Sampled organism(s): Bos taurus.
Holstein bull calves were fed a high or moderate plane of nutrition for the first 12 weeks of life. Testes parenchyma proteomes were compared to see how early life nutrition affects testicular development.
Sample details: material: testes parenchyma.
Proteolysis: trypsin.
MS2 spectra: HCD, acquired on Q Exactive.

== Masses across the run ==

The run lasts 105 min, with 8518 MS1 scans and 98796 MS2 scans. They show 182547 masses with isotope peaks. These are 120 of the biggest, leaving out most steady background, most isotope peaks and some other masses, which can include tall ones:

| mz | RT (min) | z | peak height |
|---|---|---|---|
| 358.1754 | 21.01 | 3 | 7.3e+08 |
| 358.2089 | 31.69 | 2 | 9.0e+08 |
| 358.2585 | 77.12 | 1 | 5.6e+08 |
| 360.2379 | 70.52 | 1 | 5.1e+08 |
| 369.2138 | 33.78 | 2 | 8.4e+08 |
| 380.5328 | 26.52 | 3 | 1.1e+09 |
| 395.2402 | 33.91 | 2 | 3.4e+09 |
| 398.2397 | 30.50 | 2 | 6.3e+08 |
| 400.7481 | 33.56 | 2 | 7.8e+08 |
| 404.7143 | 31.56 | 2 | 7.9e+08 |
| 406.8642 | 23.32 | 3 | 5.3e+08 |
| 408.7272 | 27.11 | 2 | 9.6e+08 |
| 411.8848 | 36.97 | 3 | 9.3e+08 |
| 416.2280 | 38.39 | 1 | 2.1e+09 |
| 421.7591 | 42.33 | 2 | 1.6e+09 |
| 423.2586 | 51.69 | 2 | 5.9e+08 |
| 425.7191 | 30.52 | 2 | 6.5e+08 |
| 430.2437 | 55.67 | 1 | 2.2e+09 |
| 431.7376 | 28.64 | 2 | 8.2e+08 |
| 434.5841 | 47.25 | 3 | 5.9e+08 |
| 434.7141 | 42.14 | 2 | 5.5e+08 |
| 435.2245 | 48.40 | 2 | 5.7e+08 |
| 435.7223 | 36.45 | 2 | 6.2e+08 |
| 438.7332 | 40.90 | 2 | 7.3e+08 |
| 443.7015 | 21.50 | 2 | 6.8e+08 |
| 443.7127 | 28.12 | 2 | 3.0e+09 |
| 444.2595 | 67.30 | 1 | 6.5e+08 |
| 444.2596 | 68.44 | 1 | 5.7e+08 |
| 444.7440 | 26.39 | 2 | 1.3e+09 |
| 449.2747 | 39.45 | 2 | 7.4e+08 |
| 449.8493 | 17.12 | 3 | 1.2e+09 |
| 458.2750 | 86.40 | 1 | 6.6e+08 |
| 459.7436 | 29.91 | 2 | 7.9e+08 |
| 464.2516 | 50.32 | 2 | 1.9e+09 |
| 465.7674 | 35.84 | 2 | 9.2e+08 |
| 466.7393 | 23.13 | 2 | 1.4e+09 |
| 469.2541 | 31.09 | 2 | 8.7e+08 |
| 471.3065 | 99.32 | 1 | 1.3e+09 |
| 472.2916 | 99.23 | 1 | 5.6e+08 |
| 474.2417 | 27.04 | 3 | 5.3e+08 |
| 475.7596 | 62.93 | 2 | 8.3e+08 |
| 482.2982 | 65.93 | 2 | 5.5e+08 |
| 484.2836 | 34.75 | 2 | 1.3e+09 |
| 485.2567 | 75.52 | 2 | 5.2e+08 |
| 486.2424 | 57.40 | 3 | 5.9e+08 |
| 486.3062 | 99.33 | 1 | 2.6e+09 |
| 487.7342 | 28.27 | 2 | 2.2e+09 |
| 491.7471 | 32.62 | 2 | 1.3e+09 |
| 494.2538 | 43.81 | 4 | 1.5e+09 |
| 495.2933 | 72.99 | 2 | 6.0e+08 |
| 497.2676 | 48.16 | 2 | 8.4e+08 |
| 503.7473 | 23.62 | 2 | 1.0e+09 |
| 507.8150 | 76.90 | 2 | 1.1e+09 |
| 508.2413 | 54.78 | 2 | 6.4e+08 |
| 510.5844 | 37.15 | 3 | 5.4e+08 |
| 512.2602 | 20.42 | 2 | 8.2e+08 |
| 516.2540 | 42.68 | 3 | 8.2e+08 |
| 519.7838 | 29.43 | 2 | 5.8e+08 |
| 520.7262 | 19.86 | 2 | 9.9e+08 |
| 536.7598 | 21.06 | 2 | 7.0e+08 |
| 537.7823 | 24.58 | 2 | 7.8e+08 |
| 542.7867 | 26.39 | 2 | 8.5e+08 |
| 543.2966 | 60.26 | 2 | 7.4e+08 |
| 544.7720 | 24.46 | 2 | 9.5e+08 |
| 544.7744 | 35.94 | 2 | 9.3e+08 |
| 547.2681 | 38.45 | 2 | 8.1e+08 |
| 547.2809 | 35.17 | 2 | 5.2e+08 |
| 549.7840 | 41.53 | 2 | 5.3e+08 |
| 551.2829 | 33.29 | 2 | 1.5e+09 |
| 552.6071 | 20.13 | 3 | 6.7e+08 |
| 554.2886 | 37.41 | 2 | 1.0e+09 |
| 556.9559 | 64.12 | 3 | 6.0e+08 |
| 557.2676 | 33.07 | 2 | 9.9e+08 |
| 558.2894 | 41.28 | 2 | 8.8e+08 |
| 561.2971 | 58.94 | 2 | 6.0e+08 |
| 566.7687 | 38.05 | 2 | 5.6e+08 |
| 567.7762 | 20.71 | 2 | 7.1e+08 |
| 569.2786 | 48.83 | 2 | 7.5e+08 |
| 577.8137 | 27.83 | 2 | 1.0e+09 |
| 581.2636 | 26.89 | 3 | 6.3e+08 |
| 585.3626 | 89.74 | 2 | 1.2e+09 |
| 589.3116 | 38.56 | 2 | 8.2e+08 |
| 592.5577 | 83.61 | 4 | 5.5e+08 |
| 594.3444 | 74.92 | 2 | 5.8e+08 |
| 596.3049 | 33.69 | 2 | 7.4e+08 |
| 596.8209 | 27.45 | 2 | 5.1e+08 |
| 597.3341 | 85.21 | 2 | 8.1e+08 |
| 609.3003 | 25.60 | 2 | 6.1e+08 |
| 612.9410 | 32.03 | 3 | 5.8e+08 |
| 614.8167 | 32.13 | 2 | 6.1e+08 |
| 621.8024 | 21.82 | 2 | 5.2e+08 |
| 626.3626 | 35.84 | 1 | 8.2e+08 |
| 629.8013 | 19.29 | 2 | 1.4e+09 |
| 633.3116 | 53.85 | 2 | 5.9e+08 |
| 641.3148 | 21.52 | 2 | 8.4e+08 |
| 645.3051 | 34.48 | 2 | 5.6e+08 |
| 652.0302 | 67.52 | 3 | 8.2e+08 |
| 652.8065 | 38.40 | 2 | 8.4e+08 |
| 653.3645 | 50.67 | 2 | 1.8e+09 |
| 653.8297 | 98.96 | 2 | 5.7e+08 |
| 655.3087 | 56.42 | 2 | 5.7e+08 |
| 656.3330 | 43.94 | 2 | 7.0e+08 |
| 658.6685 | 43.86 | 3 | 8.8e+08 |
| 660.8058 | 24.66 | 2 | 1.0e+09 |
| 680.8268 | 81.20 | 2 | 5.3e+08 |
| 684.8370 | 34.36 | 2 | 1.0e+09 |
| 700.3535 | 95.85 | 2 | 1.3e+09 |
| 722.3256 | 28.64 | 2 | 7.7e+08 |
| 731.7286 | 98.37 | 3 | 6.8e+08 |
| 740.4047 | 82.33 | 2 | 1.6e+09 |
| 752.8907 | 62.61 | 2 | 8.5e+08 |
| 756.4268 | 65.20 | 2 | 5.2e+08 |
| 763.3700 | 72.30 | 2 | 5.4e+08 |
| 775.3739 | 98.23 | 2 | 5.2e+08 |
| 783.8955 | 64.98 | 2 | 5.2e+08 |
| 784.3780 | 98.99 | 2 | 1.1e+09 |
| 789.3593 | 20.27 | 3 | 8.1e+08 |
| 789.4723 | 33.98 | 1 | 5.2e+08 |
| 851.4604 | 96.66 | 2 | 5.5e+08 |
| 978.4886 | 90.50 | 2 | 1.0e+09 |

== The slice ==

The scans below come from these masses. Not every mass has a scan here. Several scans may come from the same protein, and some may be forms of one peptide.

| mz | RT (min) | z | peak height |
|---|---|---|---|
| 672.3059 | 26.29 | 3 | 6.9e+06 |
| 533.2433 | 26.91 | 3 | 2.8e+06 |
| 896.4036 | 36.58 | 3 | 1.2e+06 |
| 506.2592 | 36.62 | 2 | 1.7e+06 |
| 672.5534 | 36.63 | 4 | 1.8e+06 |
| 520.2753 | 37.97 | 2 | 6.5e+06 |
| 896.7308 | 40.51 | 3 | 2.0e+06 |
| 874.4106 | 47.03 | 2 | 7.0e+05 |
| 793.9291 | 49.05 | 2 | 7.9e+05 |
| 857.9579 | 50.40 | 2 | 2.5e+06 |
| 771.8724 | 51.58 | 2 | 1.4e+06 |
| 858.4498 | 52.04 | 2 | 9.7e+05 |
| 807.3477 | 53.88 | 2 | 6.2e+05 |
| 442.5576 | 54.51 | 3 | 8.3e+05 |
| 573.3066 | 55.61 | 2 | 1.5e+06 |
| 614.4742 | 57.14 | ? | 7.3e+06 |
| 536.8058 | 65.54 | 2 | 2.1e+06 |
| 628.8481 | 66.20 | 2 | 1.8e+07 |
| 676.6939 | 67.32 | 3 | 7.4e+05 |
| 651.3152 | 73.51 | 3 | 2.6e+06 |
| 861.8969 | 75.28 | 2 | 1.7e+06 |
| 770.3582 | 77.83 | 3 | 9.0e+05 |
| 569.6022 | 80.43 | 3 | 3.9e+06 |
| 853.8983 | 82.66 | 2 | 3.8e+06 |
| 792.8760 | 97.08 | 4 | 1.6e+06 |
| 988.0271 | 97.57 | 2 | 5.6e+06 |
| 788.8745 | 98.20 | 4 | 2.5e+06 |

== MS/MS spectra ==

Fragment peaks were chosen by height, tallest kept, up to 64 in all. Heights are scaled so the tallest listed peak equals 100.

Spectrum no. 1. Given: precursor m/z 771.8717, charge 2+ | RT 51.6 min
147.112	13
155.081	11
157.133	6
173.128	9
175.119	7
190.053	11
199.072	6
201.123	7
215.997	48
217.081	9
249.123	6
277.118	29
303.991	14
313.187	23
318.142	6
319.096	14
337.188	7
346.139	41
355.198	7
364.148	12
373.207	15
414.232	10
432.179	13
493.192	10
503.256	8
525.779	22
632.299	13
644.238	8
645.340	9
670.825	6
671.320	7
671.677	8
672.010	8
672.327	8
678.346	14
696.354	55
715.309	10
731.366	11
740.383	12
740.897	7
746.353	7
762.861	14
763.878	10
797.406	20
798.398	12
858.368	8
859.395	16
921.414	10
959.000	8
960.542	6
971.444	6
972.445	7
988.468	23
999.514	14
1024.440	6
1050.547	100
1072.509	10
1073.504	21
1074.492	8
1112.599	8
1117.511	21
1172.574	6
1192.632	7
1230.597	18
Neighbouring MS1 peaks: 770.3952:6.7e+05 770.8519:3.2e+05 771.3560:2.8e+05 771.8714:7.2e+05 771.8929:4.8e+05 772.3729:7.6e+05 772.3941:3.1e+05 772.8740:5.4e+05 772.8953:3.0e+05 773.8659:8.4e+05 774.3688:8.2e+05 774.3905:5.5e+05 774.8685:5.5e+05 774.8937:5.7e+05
Matched peaks: 147.112 y1, 373.207 y3, 696.354 y6, 797.406 y7, 1050.547 y10, 525.779 y10^2+, 217.081 b2, 364.148 b3, 493.192 b4, 355.198 y3-H2O, 678.346 y6-H2O, 199.072 b2-H2O, 346.139 b3-H2O, 762.861 precursor-H2O^2+
Call: DTFEPGVTPPEPEK (0.99)
Probable second peptide in the scan: IAQLEEQVEQEAR/2 at m/z 771.89, with 175.119 y1, 313.187 b3, 503.256 y4, 632.299 y5, 731.366 y6, 988.468 y8, 1117.511 y9, 1230.597 y10

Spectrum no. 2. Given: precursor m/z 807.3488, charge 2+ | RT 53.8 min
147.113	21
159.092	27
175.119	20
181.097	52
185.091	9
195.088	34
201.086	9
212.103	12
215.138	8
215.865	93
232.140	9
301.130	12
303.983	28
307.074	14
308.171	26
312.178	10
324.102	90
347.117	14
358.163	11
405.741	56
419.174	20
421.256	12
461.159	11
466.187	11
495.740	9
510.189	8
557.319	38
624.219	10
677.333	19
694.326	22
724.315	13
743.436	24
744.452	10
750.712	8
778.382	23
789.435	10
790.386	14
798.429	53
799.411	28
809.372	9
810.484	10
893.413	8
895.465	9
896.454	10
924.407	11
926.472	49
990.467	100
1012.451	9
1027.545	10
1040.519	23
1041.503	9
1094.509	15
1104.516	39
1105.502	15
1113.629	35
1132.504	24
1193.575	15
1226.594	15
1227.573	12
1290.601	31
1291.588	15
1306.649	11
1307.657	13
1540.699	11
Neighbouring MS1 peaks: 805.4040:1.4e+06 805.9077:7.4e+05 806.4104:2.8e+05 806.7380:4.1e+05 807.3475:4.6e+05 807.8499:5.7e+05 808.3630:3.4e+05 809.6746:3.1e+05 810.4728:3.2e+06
Matched peaks: 175.119 y1, 232.140 y2, 677.333 y6, 778.382 y7, 893.413 y8, 990.467 y9, 495.740 y9^2+, 1104.516 y10, 1290.601 y11, 324.102 b2, 510.189 b3, 624.219 b4, 926.472 y9-CH4SO, 1040.519 y10-CH4SO, 1226.594 y11-CH4SO, 461.159 int. C(cam)WN, 159.092 W immonium
Call: YC(cam)WNPDTGQM(ox)LGR (0.99)
Probable second peptide in the scan: GHIIVDEFQNTNVK/2 at m/z 807.42, with 147.113 y1, 195.088 b2, 308.171 b3, 421.256 b4, 1094.509 y9, 1193.575 y10

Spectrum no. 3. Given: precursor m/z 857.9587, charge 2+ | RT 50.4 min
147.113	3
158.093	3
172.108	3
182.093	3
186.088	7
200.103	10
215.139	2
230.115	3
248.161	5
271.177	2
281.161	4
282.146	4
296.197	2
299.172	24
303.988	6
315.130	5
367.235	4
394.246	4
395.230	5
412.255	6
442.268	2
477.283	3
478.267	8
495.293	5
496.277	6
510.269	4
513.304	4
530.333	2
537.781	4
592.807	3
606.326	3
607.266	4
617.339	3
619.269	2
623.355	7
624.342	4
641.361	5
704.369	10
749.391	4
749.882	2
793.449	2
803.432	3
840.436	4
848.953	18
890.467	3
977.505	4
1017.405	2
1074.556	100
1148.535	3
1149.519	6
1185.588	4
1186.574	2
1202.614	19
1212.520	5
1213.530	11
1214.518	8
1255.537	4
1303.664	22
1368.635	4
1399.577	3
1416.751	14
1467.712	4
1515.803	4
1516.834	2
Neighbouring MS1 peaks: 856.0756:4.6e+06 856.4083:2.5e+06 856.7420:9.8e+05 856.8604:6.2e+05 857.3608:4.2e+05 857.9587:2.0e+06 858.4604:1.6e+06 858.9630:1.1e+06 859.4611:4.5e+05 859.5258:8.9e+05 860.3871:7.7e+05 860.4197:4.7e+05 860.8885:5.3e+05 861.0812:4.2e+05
Matched peaks: 617.339 y6, 704.369 y7, 803.432 y8, 890.467 y9, 977.505 y10, 1074.556 y11, 537.781 y11^2+, 1202.614 y12, 1303.664 y13, 1416.751 y14, 1515.803 y15, 200.103 b2, 299.172 b3, 412.255 b4, 513.304 b5, 641.361 b6, 158.093 y1-NH3, 1185.588 y12-NH3, 592.807 y12-H2O^2+, 182.093 b2-H2O, 281.161 b3-H2O, 282.146 b3-NH3, 394.246 b4-H2O, 395.230 b4-NH3, 495.293 b5-H2O, 496.277 b5-NH3, 623.355 b6-H2O, 624.342 b6-NH3, 172.108 a2, 271.177 a3, 848.953 precursor-H2O^2+, 186.088 int. GQ, 215.139 int. LT, 230.115 int. TQ, 442.268 int. VLTQ
Call: QAVLTQPSSVSGSLGQR (0.99)

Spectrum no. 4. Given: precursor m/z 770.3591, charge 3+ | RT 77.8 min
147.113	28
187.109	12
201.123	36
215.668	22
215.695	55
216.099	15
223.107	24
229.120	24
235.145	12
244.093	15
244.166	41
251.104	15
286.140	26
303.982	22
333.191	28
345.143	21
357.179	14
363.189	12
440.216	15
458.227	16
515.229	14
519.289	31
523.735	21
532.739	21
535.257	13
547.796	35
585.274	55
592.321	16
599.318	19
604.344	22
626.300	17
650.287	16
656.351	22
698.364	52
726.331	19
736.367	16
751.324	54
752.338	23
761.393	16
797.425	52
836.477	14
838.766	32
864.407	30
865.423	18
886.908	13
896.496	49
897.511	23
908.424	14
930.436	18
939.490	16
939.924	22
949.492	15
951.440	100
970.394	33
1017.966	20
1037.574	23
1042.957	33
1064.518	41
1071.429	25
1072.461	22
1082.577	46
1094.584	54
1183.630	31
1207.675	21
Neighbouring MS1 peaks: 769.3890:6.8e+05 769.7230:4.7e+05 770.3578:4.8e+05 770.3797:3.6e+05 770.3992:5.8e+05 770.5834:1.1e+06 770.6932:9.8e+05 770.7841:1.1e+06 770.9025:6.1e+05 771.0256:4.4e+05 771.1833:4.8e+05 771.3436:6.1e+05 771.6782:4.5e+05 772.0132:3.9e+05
Matched peaks: 147.113 y1, 333.191 y2, 535.257 y4, 650.287 y5, 751.324 y6, 864.407 y7, 951.440 y8, 1064.518 y9, 216.099 b2, 908.424 b8, 585.274 b5-H2O, 532.739 b10-H2O^2+
Call: QSNSK(cm)YAASSYLSLTDSDWK (0.65) / another sequence or form (0.35)

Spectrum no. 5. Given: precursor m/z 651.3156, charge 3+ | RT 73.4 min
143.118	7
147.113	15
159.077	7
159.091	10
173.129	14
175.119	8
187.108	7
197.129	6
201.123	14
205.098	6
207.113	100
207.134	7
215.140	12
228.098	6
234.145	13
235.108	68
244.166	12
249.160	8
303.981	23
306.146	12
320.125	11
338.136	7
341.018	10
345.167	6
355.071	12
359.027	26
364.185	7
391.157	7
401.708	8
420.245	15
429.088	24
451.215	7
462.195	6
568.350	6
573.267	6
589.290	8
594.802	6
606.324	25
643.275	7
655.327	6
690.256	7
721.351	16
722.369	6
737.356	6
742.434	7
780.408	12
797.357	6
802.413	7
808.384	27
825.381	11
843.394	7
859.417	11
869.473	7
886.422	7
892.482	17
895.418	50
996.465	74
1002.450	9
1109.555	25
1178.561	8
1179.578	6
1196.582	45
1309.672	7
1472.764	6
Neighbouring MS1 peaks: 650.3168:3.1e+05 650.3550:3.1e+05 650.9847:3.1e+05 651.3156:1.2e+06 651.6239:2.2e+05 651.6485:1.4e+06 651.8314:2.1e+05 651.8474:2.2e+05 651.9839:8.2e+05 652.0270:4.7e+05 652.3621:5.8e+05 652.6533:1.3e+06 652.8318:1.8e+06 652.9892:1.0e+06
Matched peaks: 147.113 y1, 234.145 y2, 420.245 y3, 606.324 y4, 721.351 y5, 808.384 y6, 895.418 y7, 996.465 y8, 1109.555 y9, 1196.582 y10, 1309.672 y11, 655.327 y11^2+, 859.417 y15^2+, 235.108 b2, 306.146 b3, 643.275 b6, 843.394 b8, 589.290 y4-NH3, 1178.561 y10-H2O, 886.422 y16-NH3^2+, 462.195 b5-H2O, 825.381 b8-H2O, 207.113 a2, 159.077 int. AS, 173.129 int. LS-CO, 197.129 int. LT-H2O, 201.123 int. LS, 215.140 int. LT, 320.125 int. SSY-H2O, 338.136 int. SSY, 364.185 int. SYL, 159.091 W immonium
Call: YAASSYLSLTSSDWK(cm)SK (0.75) / another sequence or form (0.25)

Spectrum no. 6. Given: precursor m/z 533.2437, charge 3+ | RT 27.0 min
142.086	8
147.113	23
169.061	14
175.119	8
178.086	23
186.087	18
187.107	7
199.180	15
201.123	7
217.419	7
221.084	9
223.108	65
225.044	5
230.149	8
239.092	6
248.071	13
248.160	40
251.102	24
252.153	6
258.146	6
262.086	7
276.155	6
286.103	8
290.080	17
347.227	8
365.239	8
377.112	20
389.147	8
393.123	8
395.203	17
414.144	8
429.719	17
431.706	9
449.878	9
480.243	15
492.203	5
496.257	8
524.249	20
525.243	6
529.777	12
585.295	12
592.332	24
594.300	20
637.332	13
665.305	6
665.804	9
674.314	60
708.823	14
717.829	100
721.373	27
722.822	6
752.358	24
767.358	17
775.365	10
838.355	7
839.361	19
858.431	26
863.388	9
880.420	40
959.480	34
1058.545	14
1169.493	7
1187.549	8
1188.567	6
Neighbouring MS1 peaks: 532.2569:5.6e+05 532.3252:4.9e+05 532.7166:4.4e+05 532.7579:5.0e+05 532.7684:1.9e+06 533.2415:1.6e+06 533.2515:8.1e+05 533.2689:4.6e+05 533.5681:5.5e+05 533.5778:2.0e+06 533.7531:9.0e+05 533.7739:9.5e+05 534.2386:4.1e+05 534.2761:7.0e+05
Matched peaks: 147.113 y1, 248.160 y2, 347.227 y3, 592.332 y6, 721.373 y7, 858.431 y8, 429.719 y8^2+, 959.480 y9, 480.243 y9^2+, 1058.545 y10, 529.777 y10^2+, 594.300 y11^2+, 674.314 y12^2+, 449.878 y12^3+, 717.829 y13^2+, 251.102 b2, 230.149 y2-H2O, 585.295 y11-H2O^2+, 665.305 y12-H2O^2+, 665.804 y12-NH3^2+, 708.823 y13-H2O^2+, 393.123 b3-H2O, 223.108 a2, 201.123 int. VT, 248.071 int. SC(cam), 262.086 int. C(cam)E-CO, 290.080 int. C(cam)E, 377.112 int. SC(cam)E, 389.147 int. C(cam)EV
Call: YSC(cam)EVTHEGSTVTK (0.99)

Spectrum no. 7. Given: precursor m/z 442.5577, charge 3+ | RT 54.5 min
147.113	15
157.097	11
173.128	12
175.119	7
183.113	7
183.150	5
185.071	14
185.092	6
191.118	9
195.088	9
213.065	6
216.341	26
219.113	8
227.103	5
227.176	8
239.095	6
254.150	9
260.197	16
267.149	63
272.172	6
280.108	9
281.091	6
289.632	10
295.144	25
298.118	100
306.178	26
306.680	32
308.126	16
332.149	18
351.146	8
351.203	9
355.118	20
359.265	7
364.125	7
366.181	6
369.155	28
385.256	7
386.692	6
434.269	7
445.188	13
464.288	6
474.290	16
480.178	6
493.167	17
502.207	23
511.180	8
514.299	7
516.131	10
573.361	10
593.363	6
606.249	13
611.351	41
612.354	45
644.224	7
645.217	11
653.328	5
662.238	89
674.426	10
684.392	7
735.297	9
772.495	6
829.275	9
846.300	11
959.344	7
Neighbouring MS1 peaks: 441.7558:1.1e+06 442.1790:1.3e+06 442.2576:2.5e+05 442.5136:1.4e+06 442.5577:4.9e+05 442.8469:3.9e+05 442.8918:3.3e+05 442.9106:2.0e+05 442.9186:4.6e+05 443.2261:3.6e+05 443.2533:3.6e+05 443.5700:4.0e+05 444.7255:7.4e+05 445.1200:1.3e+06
Matched peaks: 147.113 y1, 260.197 y2, 359.265 y3, 474.290 y4, 573.361 y5, 511.180 b4, 684.392 y6-H2O, 364.125 b3-H2O, 493.167 b4-H2O, 606.249 b5-H2O, 735.297 b6-H2O
Call: EDHEIEVDVLK (0.90)

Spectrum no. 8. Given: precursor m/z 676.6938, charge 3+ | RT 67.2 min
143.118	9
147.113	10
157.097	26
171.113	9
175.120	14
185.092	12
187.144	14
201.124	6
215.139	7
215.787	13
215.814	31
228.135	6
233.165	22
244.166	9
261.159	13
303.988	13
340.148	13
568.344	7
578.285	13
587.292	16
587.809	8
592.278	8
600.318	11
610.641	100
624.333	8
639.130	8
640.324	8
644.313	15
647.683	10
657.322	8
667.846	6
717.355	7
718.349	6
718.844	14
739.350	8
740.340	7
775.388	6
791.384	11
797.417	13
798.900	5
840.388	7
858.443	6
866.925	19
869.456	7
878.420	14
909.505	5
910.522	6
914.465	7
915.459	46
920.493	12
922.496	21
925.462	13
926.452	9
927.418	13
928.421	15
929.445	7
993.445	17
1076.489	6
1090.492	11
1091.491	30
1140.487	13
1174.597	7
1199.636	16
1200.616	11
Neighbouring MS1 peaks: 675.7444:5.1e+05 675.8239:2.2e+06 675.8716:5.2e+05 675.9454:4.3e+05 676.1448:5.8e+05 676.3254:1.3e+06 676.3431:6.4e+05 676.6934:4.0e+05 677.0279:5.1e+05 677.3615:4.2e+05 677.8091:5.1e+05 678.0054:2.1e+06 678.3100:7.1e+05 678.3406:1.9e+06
Matched peaks: 147.113 y1, 261.159 y2, 1199.636 y11, 600.318 y11^2+, 922.496 y17^2+, 647.683 y18^3+, 185.092 b2, 157.097 a2
Call: SPPSVTLFPPSKEELSANK (0.60) / another sequence or form (0.40)

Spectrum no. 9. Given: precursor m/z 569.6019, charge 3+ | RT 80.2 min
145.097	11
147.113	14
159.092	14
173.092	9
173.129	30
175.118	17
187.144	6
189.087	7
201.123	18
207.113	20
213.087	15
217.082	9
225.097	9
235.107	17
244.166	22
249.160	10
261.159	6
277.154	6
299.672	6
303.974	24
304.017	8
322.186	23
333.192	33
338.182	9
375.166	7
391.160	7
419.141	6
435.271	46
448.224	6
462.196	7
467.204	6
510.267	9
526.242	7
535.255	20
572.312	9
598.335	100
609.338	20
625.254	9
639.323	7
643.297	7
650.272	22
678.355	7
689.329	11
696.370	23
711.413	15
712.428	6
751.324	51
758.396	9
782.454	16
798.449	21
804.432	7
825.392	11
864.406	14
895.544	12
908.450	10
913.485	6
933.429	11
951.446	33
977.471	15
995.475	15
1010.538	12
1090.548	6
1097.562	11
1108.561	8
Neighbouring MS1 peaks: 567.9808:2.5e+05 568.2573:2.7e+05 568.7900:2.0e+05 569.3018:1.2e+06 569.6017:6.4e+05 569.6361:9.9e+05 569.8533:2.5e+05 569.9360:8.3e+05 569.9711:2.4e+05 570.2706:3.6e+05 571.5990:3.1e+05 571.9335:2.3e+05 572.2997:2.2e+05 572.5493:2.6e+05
Matched peaks: 147.113 y1, 333.192 y2, 448.224 y3, 535.255 y4, 650.272 y5, 751.324 y6, 864.406 y7, 951.446 y8, 235.107 b2, 933.429 y8-H2O, 375.166 b4-H2O, 462.196 b5-H2O, 625.254 b6-H2O, 207.113 a2, 419.141 int. TDSD, 159.092 W immonium
Call: YAASSYLSLTDSDWK (0.99)
Probable second peptide in the scan: ATISHVSPDSLYLFR/3 at m/z 569.30, with 173.092 b2, 175.118 y1, 322.186 y2, 435.271 y3, 510.267 b5, 598.335 y4, 609.338 b6, 696.370 b7, 711.413 y5, 798.449 y6, 908.450 b9, 995.475 b10, 1097.562 y9, 1108.561 b11

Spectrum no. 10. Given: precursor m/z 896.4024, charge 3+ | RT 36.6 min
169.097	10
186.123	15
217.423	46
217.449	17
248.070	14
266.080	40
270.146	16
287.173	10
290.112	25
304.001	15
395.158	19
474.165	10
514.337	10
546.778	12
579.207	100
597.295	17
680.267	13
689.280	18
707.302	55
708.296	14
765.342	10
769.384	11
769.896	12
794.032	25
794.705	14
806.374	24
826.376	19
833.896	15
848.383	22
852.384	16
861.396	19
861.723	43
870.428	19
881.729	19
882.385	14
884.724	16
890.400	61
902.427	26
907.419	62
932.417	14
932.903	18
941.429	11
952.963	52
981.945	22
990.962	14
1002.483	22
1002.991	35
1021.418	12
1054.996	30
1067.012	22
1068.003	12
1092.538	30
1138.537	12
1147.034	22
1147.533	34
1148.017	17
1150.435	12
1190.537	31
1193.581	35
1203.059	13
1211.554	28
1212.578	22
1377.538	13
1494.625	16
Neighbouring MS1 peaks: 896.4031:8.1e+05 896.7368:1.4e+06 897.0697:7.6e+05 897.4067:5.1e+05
Matched peaks: 266.080 y2, 579.207 y5, 707.302 y6, 806.374 y7, 907.419 y8, 1092.538 y9, 546.778 y9^2+, 1193.581 y10, 597.295 y10^2+, 769.384 y14^2+, 833.896 y15^2+, 902.427 y16^2+, 952.963 y17^2+, 1002.483 y18^2+, 1067.012 y19^2+, 1190.537 y21^2+, 794.032 y21^3+, 848.383 y22^3+, 395.158 b4, 1021.418 b9, 1150.435 b10, 1494.625 b14, 941.429 b17^2+, 990.962 b18^2+, 1054.996 b19^2+, 1147.034 b21^2+, 1211.554 b22^2+, 248.070 y2-H2O, 689.280 y6-H2O, 290.112 b3-H2O, 1377.538 b13-H2O, 882.385 b16-NH3^2+, 932.417 b17-H2O^2+, 932.903 b17-NH3^2+, 981.945 b18-H2O^2+, 1138.537 b21-NH3^2+, 1203.059 b22-NH3^2+, 890.400 precursor-H2O^3+, 287.173 int. TK(cam), 474.165 int. PSEC(cam), 514.337 int. K(cam)TVK, 1002.991 y18^2+ isotope, 1147.533 b21^2+ isotope
Call: GSYSC(cam)EVTHEGSTVTK(cam)TVKPSEC(cam)S (0.90)

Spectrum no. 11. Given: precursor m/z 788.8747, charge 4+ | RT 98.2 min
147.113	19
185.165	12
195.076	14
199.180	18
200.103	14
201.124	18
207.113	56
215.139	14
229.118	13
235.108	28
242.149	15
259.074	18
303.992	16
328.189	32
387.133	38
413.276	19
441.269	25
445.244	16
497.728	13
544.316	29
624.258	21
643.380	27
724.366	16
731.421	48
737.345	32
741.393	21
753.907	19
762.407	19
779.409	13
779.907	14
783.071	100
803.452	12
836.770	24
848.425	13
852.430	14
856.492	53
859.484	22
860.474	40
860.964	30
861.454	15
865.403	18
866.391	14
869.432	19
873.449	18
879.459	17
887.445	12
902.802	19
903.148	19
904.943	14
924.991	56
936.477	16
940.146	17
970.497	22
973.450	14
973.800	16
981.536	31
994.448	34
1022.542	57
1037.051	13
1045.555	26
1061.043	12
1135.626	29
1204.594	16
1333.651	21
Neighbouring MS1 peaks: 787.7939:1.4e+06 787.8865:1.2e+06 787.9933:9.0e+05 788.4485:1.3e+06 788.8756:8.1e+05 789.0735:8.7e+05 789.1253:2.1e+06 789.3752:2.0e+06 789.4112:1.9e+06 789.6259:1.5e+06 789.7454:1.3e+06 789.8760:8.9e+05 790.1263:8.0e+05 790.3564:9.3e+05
Matched peaks: 147.113 y1, 741.393 y7, 970.497 y9, 1204.594 y11, 1333.651 y12, 904.943 y16^2+, 973.450 y26^3+, 235.108 b2, 724.366 y7-NH3, 852.430 y8-NH3, 207.113 a2
Call: AYAANSHQEQMLAQYIESFTQGSIEAHK (0.90)

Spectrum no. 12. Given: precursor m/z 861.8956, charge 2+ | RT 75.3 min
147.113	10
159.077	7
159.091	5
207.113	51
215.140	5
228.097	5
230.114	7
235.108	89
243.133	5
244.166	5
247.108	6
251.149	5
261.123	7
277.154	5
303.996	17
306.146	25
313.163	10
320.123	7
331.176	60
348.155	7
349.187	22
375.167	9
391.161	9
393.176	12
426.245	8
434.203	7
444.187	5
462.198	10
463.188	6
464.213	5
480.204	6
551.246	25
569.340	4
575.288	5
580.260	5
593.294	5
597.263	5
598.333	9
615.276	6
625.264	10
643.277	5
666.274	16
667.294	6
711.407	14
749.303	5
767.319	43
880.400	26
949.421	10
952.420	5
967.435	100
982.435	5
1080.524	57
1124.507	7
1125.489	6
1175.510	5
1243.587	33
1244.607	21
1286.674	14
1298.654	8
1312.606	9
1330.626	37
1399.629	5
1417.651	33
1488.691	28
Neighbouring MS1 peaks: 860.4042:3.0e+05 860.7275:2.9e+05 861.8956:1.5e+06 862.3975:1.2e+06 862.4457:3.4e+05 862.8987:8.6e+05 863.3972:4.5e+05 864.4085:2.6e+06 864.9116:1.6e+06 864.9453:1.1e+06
Compared with scan 9, the neutral mass is about 15.99 Da heavier. The peaks in common include scan 9's b2 and y1. Moved by the same mass: scan 9's y2 to 349.187, y3 to 464.213, y4 to 551.246, y5 to 666.274, y6 to 767.319.
Matched peaks: 147.113 y1, 349.187 y2, 464.213 y3, 551.246 y4, 666.274 y5, 767.319 y6, 880.400 y7, 967.435 y8, 1080.524 y9, 1243.587 y10, 1330.626 y11, 1417.651 y12, 1488.691 y13, 235.108 b2, 306.146 b3, 393.176 b4, 480.204 b5, 643.277 b6, 331.176 y2-H2O, 749.303 y6-H2O, 949.421 y8-H2O, 1312.606 y11-H2O, 1399.629 y12-H2O, 375.167 b4-H2O, 462.198 b5-H2O, 625.264 b6-H2O, 207.113 a2, 615.276 a6, 159.077 int. AS, 215.140 int. LT, 230.114 int. AAS, 277.154 int. YL, 159.091 W immonium
Call: YAASSYLSLTDSDW(ox)K (0.90)

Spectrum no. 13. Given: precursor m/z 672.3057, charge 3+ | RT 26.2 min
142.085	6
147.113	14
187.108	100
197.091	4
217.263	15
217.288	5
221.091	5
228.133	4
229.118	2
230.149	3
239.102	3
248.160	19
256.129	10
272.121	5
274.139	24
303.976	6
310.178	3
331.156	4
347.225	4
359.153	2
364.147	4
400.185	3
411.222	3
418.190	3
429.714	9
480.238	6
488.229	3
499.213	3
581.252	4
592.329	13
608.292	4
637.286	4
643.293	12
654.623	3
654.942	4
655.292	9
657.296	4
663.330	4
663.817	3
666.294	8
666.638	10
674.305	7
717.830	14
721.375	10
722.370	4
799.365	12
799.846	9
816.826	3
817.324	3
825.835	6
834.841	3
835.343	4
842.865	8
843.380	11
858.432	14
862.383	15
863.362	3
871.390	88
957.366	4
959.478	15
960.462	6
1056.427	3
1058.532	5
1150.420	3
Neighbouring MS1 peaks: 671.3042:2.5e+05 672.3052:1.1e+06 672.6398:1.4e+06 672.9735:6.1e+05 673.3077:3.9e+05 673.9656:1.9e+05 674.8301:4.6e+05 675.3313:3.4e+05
Against scan 6, the neutral mass is about 417.19 Da heavier. Shared peaks include scan 6's y7, y8, y8^2+, y9, y9^2+, y10, y12^2+ and y13^2+.
Matched peaks: 147.113 y1, 248.160 y2, 347.225 y3, 592.329 y6, 721.375 y7, 858.432 y8, 429.714 y8^2+, 959.478 y9, 480.238 y9^2+, 1058.532 y10, 674.305 y12^2+, 717.830 y13^2+, 799.365 y14^2+, 842.865 y15^2+, 871.390 y16^2+, 643.293 y17^3+, 274.139 b2, 331.156 b3, 418.190 b4, 581.252 b5, 957.366 b8, 1056.427 b9, 834.841 b15^2+, 230.149 y2-H2O, 862.383 y16-H2O^2+, 256.129 b2-H2O, 400.185 b4-H2O, 825.835 b15-H2O^2+, 666.294 precursor-H2O^3+, 666.638 precursor-NH3^3+, 229.118 int. EV, 835.343 b15^2+ isotope
Call: SK(cm)GSYSC(cam)EVTHEGSTVTK (0.75) / another sequence or form (0.25)

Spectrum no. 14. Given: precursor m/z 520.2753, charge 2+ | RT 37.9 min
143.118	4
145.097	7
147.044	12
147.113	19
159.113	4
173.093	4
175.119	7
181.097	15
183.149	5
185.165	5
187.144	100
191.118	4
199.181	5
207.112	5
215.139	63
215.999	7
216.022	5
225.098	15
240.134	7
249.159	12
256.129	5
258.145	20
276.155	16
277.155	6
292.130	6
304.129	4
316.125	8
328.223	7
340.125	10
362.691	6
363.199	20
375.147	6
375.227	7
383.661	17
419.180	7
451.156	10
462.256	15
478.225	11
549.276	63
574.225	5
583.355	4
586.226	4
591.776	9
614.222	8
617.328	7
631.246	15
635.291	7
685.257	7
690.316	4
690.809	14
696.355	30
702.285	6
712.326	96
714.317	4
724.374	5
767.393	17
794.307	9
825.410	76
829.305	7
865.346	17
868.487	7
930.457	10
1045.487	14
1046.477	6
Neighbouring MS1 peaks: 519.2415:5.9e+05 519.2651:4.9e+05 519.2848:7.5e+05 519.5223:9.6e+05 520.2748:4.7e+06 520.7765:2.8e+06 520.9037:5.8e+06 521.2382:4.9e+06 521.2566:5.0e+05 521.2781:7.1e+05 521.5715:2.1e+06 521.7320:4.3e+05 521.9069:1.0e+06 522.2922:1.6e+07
Matched peaks: 175.119 y1, 363.199 y3, 478.225 y4, 712.326 y6, 825.410 y7, 215.139 b2, 328.223 b3, 187.144 a2, 249.159 int. IY-CO, 277.155 int. IY
Call: TLIYADTSR (0.95)

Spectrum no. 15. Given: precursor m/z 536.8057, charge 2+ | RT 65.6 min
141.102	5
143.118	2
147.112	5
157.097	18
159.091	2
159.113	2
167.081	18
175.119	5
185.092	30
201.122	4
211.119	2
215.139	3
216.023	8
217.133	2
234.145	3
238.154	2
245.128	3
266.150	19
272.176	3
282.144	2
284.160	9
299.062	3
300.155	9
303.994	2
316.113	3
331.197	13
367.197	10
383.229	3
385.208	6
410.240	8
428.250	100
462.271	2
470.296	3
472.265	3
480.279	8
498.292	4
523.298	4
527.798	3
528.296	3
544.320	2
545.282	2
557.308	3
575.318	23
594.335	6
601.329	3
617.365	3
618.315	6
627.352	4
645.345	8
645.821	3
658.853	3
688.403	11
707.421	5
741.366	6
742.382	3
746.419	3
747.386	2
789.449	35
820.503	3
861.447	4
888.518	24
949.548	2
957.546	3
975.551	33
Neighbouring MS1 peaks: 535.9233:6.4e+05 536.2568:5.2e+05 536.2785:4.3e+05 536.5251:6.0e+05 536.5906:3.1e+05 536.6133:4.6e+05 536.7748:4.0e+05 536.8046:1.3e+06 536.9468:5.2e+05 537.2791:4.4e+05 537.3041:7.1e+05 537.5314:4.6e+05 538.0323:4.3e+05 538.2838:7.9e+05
Matched peaks: 147.112 y1, 234.145 y2, 331.197 y3, 428.250 y4, 575.318 y5, 688.403 y6, 789.449 y7, 888.518 y8, 975.551 y9, 185.092 b2, 284.160 b3, 385.208 b4, 498.292 b5, 410.240 y4-H2O, 557.308 y5-H2O, 957.546 y9-H2O, 167.081 b2-H2O, 266.150 b3-H2O, 367.197 b4-H2O, 480.279 b5-H2O, 627.352 b6-H2O, 157.097 a2, 470.296 a5, 527.798 precursor-H2O^2+, 528.296 precursor-NH3^2+, 201.122 int. VT, 215.139 int. TL, 217.133 int. FP-CO, 245.128 int. FP, 282.144 int. PPS
Call: PSVTLFPPSK (0.99)

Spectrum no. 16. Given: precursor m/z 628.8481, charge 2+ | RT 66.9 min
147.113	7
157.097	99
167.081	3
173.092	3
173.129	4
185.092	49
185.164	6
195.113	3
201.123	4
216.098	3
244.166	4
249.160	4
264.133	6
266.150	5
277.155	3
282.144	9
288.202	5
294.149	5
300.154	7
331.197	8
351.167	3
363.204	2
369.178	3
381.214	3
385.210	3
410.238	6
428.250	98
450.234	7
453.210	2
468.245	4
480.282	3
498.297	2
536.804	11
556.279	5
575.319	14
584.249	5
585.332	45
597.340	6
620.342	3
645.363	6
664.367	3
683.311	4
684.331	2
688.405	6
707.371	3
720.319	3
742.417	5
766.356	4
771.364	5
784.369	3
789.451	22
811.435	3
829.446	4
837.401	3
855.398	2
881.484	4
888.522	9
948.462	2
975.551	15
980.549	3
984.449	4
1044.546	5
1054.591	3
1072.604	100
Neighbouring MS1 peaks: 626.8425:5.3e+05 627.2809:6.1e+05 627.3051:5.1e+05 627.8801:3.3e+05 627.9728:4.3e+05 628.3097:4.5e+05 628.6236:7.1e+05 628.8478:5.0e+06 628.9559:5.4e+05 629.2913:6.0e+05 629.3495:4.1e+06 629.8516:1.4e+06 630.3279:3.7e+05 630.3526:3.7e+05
Relative to scan 15, this peptide measures about 184.08 Da heavier. The peaks in common include scan 15's y1, y3, y4, y5, y6, y7, y8 and y9. Moved by the same mass: that scan's b2 to 369.178 (b4 here), b3 to 468.245 (b5 here).
Matched peaks: 147.113 y1, 331.197 y3, 428.250 y4, 575.319 y5, 688.405 y6, 789.451 y7, 888.522 y8, 975.551 y9, 1072.604 y10, 536.804 y10^2+, 585.332 y11^2+, 185.092 b2, 282.144 b3, 369.178 b4, 468.245 b5, 829.446 b8, 410.238 y4-H2O, 1054.591 y10-H2O, 167.081 b2-H2O, 264.133 b3-H2O, 351.167 b4-H2O, 450.234 b5-H2O, 664.367 b7-H2O, 811.435 b8-H2O, 157.097 a2, 173.129 int. VT-CO, 195.113 int. PP, 201.123 int. VT, 381.214 int. PPSV, 385.210 int. PSVT, 645.363 int. PSVTLF
Call: SPPSVTLFPPSK (0.99)
Probable second peptide in the scan: DLSHMVTAEESQYVM(ox)K/3 at m/z 628.62, with 294.149 y2, 453.210 b4, 556.279 y4, 584.249 b5, 784.369 b7, 855.398 b8, 984.449 b9

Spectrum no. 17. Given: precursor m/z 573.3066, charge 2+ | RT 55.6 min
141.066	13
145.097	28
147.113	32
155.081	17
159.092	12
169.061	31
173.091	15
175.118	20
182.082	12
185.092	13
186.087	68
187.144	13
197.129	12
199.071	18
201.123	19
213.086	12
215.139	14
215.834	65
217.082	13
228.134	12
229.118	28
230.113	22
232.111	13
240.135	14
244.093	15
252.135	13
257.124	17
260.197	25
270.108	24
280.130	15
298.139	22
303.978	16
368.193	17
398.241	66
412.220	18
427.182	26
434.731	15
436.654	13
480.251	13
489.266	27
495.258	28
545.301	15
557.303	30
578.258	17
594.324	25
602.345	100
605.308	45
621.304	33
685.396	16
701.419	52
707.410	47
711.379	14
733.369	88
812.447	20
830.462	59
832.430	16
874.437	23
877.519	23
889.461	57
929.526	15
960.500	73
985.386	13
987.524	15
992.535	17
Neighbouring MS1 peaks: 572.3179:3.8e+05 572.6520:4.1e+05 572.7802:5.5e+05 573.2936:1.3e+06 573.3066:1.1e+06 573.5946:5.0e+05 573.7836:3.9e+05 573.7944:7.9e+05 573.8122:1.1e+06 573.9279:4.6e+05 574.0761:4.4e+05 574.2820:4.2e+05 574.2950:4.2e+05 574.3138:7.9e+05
Matched peaks: 147.113 y1, 260.197 y2, 489.266 y4, 602.345 y5, 701.419 y6, 830.462 y7, 929.526 y8, 217.082 b2, 812.447 y7-H2O, 199.071 b2-H2O, 298.139 b3-H2O, 427.182 b4-H2O
Call: ESVEVINDLK (0.99)
Probable second peptide in the scan: GQAGVMGFPGPK/2 at m/z 573.29, with 186.087 b2, 257.124 b3, 398.241 y4, 733.369 y7, 889.461 y9, 960.500 y10

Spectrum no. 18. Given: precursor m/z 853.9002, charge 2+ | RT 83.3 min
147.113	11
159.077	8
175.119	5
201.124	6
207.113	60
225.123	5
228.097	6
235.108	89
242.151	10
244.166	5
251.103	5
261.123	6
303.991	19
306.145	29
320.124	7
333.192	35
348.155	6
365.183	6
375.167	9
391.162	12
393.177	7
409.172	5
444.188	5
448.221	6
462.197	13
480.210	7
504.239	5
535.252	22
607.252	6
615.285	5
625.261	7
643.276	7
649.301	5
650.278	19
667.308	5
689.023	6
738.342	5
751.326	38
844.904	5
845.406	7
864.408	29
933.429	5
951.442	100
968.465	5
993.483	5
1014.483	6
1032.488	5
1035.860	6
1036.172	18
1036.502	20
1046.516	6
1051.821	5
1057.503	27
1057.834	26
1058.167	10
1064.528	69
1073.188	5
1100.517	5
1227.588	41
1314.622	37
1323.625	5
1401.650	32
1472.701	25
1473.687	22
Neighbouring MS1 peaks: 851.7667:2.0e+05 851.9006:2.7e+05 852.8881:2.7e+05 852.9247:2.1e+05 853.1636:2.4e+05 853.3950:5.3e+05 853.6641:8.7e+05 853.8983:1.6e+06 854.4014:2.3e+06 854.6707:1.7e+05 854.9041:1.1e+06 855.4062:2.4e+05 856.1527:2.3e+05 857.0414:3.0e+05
Same neutral mass as scan 9, in a different charge state, but 3 min later. Shared peaks include that scan's y1, y2, y3, y4, y5, y6, y7 and y8.
Matched peaks: 147.113 y1, 333.192 y2, 448.221 y3, 535.252 y4, 650.278 y5, 751.326 y6, 864.408 y7, 951.442 y8, 1064.528 y9, 1227.588 y10, 1314.622 y11, 1401.650 y12, 1472.701 y13, 235.108 b2, 306.145 b3, 393.177 b4, 480.210 b5, 643.276 b6, 933.429 y8-H2O, 1046.516 y9-H2O, 649.301 y11-NH3^2+, 375.167 b4-H2O, 462.197 b5-H2O, 625.261 b6-H2O, 738.342 b7-H2O, 207.113 a2, 365.183 a4, 159.077 int. AS, 201.124 int. LS, 251.103 int. SY, 409.172 int. ASSY
Call: YAASSYLSLTDSDWK (0.99)

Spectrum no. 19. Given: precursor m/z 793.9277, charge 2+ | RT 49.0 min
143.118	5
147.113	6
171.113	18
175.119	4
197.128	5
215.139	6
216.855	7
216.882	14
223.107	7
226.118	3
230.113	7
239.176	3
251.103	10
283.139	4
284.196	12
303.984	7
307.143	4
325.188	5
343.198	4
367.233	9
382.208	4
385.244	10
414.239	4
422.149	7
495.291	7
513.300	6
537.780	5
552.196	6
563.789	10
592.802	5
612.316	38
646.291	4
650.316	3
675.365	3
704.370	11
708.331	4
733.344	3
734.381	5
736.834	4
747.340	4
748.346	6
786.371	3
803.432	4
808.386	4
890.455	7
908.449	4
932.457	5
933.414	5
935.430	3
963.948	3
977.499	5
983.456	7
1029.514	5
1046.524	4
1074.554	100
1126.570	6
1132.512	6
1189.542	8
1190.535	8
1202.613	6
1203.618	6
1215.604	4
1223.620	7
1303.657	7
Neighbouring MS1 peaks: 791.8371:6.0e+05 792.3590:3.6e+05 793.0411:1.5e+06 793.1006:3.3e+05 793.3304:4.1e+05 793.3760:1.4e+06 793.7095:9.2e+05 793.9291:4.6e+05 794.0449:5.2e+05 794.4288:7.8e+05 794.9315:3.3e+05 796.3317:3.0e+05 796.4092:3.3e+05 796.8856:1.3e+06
Relative to scan 3, the neutral mass is about 128.06 Da lighter. Recurring here: scan 3's y7, y8, y10, y11, y11^2+, y12 and y13. Shifted by that mass: that scan's b3 to 171.113 (b2 here), b4 to 284.196 (b3 here), b5 to 385.244 (b4 here), b6 to 513.300 (b5 here).
Matched peaks: 175.119 y1, 704.370 y7, 803.432 y8, 977.499 y10, 1074.554 y11, 537.780 y11^2+, 1202.613 y12, 1303.657 y13, 171.113 b2, 284.196 b3, 385.244 b4, 513.300 b5, 592.802 y12-H2O^2+, 367.233 b4-H2O, 495.291 b5-H2O, 143.118 a2, 197.128 int. LT-H2O, 215.139 int. LT, 226.118 int. QP, 230.113 int. TQ, 325.188 int. LTQ-H2O, 343.198 int. LTQ, 1203.618 y12 isotope
Call: AVLTQPSSVSGSLGQR (0.99)

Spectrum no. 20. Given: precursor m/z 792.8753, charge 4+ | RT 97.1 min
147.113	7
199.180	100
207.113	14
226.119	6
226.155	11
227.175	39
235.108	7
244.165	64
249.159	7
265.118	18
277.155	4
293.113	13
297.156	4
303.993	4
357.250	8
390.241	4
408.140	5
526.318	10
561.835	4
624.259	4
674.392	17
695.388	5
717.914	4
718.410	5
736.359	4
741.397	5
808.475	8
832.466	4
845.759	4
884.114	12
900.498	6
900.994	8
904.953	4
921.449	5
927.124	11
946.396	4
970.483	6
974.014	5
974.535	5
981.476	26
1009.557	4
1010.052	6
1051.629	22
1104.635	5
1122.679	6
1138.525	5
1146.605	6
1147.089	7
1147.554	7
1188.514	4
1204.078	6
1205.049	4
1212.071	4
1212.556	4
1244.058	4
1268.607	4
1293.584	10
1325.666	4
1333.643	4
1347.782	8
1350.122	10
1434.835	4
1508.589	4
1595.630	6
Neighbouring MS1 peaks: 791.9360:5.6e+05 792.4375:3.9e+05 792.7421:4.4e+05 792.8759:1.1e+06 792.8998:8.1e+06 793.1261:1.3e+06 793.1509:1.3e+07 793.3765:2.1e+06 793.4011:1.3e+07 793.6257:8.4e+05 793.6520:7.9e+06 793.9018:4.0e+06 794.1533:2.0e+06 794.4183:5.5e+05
Against scan 11, this peptide measures about 16.00 Da heavier. Shared peaks include scan 11's b2, y1, y7, y9, y12 and y16^2+.
Matched peaks: 147.113 y1, 741.397 y7, 970.483 y9, 1333.643 y12, 904.953 y16^2+, 235.108 b2, 624.259 b11^2+, 207.113 a2
Call: AYAANSHQEQM(ox)LAQYIESFTQGSIEAHK (0.90)
Probable second peptide in the scan: IIYEDDQC(cam)LAFHDISPQAPTHFLVIPK/4 at m/z 792.65, with 227.175 b2, 244.165 y2, 357.250 y3, 390.241 b3, 1051.629 y9, 1347.782 y12

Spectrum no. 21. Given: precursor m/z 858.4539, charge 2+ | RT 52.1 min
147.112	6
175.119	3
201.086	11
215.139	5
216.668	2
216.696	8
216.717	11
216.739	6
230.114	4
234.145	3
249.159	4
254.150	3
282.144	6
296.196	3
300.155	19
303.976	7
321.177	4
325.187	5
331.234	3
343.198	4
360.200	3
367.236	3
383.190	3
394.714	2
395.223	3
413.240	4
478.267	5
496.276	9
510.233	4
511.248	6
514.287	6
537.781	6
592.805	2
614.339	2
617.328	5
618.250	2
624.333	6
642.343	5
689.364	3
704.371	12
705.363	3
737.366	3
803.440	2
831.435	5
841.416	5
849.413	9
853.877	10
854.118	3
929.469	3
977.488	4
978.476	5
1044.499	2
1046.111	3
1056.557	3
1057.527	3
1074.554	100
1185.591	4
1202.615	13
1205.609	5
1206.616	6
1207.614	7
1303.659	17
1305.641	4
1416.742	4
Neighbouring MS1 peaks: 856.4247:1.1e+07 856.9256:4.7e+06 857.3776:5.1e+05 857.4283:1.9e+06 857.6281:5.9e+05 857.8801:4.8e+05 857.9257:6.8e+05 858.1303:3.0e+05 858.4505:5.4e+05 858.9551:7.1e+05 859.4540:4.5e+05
Relative to scan 3, this peptide measures about 0.99 Da heavier. Recurring here: that scan's y7, y8, y10, y11, y11^2+, y12, y13 and y14. Moved by the same mass: that scan's b2 to 201.086, b3 to 300.155, b4 to 413.240, b5 to 514.287, b6 to 642.343.
Matched peaks: 175.119 y1, 360.200 y3, 617.328 y6, 704.371 y7, 803.440 y8, 977.488 y10, 1074.554 y11, 537.781 y11^2+, 1202.615 y12, 1303.659 y13, 1416.742 y14, 201.086 b2, 300.155 b3, 413.240 b4, 514.287 b5, 642.343 b6, 1056.557 y11-H2O, 1057.527 y11-NH3, 1185.591 y12-NH3, 592.805 y12-H2O^2+, 282.144 b3-H2O, 395.223 b4-H2O, 496.276 b5-H2O, 624.333 b6-H2O, 215.139 int. LT, 230.114 int. TQ, 325.187 int. LTQ-H2O, 343.198 int. LTQ
Call: Q(deam)AVLTQPSSVSGSLGQR (0.99)

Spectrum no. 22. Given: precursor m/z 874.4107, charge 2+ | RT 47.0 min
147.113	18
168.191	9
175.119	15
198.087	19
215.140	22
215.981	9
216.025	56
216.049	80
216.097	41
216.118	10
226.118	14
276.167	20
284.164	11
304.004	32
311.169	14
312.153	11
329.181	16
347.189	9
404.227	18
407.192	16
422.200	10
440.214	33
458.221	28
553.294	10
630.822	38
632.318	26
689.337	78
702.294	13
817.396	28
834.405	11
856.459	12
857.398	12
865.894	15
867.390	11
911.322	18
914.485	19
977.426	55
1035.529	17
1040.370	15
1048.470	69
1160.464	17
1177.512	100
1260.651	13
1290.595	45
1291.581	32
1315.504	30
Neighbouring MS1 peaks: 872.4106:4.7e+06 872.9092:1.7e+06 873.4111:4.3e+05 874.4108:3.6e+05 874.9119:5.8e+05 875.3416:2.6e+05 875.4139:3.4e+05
Matched peaks: 175.119 y1, 276.167 y2, 404.227 y3, 632.318 y5, 689.337 y6, 817.396 y7, 977.426 y8, 1048.470 y9, 1177.512 y10, 1290.595 y11, 458.221 b4, 1160.464 y10-NH3, 312.153 b3-H2O, 440.214 b4-H2O, 553.294 b5-H2O, 215.140 a2, 865.894 precursor-NH3^2+, 198.087 int. SQ-H2O, 216.097 int. SQ, 311.169 int. LSQ-H2O, 329.181 int. LSQ
Call: ELSQIEAC(cam)QGPMQTR (0.99)

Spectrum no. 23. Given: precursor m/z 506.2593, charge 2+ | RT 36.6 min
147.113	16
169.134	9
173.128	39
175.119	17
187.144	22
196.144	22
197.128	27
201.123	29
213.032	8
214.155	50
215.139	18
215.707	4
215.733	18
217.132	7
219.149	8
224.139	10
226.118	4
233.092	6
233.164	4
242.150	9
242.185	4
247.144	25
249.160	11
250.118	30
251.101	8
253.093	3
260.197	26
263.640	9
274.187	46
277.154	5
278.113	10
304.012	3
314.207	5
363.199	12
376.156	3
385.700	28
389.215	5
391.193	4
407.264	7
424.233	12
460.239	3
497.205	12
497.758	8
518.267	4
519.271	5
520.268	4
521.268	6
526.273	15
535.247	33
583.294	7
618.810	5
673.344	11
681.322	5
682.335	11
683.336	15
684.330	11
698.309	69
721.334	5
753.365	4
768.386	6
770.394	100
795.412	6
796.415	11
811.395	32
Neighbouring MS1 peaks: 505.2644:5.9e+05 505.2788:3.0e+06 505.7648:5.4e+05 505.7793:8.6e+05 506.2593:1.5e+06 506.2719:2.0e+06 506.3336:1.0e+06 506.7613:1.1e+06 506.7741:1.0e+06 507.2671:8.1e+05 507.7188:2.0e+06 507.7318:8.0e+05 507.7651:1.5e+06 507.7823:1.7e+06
Matched peaks: 175.119 y1, 363.199 y3, 535.247 y5, 698.309 y6, 811.395 y7, 201.123 b2, 314.207 b3, 173.128 a2
Call: TVIYGDTSR (0.99)

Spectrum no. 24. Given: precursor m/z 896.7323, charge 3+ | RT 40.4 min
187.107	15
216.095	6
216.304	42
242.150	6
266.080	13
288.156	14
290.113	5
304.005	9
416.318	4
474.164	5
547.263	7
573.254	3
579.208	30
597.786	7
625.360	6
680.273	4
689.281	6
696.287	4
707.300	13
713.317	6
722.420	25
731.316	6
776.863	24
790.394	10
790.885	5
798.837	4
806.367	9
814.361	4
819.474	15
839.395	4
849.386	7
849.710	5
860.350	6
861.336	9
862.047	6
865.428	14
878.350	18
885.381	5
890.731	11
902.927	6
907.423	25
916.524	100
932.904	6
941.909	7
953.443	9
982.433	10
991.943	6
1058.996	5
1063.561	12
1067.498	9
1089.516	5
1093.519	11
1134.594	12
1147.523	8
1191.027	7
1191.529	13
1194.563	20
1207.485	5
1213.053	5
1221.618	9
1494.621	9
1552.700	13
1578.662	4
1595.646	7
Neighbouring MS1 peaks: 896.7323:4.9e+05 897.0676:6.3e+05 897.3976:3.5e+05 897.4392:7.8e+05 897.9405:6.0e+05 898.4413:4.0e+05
Compared with scan 10, the neutral mass is about 0.99 Da heavier. Recurring here: scan 10's b14, y2, y5, y6, y7 and y8. Shifted by that mass, divided by the ion's charge: scan 10's b17^2+ to 941.909, b21^2+ to 1147.523, y9 to 1093.519, y9^2+ to 547.263, y10 to 1194.563.
Matched peaks: 266.080 y2, 579.208 y5, 707.300 y6, 806.367 y7, 907.423 y8, 1093.519 y9, 547.263 y9^2+, 1194.563 y10, 597.786 y10^2+, 902.927 y16^2+, 953.443 y17^2+, 1067.498 y19^2+, 1191.027 y21^2+, 1494.621 b14, 1595.646 b15, 941.909 b17^2+, 1147.523 b21^2+, 689.281 y6-H2O, 1058.996 y19-NH3^2+, 290.113 b3-H2O, 932.904 b17-H2O^2+, 982.433 b18-H2O^2+, 890.731 precursor-H2O^3+, 288.156 int. STV, 474.164 int. PSEC(cam), 1191.529 y21^2+ isotope
Call: GSYSC(cam)EVTHEGSTVTK(cm)TVKPSEC(cam)S (0.75) / another sequence or form (0.25)

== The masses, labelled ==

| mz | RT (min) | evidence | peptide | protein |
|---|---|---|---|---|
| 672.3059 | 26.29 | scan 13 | SK(cm)GSYSC(cam)EVTHEGSTVTK (uncertain) | IGL@, if the peptide is right |
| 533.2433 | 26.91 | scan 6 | YSC(cam)EVTHEGSTVTK | IGL@ |
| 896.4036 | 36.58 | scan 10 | GSYSC(cam)EVTHEGSTVTK(cam)TVKPSEC(cam)S | IGL@ |
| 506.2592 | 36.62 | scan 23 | TVIYGDTSR | a variant or close relative of IGL@ |
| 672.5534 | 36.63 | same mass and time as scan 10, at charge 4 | GSYSC(cam)EVTHEGSTVTK(cam)TVKPSEC(cam)S | IGL@ |
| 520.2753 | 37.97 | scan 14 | TLIYADTSR | a variant or close relative of IGL@ |
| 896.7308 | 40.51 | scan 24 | GSYSC(cam)EVTHEGSTVTK(cm)TVKPSEC(cam)S (uncertain) | IGL@, if the peptide is right |
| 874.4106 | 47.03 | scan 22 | ELSQIEAC(cam)QGPMQTR | IPO9 |
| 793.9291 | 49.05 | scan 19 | AVLTQPSSVSGSLGQR | IGL@ |
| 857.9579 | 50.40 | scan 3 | QAVLTQPSSVSGSLGQR | IGL@ |
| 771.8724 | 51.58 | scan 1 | DTFEPGVTPPEPEK | AHCTF1 |
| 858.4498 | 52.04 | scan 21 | Q(deam)AVLTQPSSVSGSLGQR | IGL@ |
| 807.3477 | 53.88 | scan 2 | YC(cam)WNPDTGQM(ox)LGR | ATP4B |
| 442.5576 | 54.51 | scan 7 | EDHEIEVDVLK | AHCTF1 |
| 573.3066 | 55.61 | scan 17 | ESVEVINDLK | AHCTF1 |
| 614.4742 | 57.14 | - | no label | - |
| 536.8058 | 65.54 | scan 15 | PSVTLFPPSK | a variant or close relative of IGL@ |
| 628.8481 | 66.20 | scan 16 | SPPSVTLFPPSK | a variant or close relative of IGL@ |
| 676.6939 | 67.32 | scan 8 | SPPSVTLFPPSKEELSANK (uncertain) | a variant or close relative of IGL@, if the peptide is right |
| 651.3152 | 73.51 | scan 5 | YAASSYLSLTSSDWK(cm)SK (uncertain) | IGL@, if the peptide is right |
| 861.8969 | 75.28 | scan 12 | YAASSYLSLTDSDW(ox)K | a variant or close relative of IGL@ |
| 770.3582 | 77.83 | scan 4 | QSNSK(cm)YAASSYLSLTDSDWK (uncertain) | a variant or close relative of IGL@, if the peptide is right |
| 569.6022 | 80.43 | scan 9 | YAASSYLSLTDSDWK | a variant or close relative of IGL@ |
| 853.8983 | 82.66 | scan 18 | YAASSYLSLTDSDWK | a variant or close relative of IGL@ |
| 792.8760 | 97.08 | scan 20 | AYAANSHQEQM(ox)LAQYIESFTQGSIEAHK | DPP3 |
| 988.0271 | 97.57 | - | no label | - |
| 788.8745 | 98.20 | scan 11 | AYAANSHQEQMLAQYIESFTQGSIEAHK | DPP3 |

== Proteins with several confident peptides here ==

- Scans 1, 7 and 17: 3 peptides of AT-hook containing transcription factor 1 (AHCTF1, A0ABI0NZI5). These scans cover residues 1406-1419, 1532-1542 and 1926-1935 of its 2311 residues.
- Scans 3, 6, 9, 10, 12, 14, 15, 16, 18, 19, 21 and 23: 9 peptides of IGL@ protein (IGL@, Q3T101) or of its close relatives. Scans 4, 5, 8, 13 and 24 may belong here too.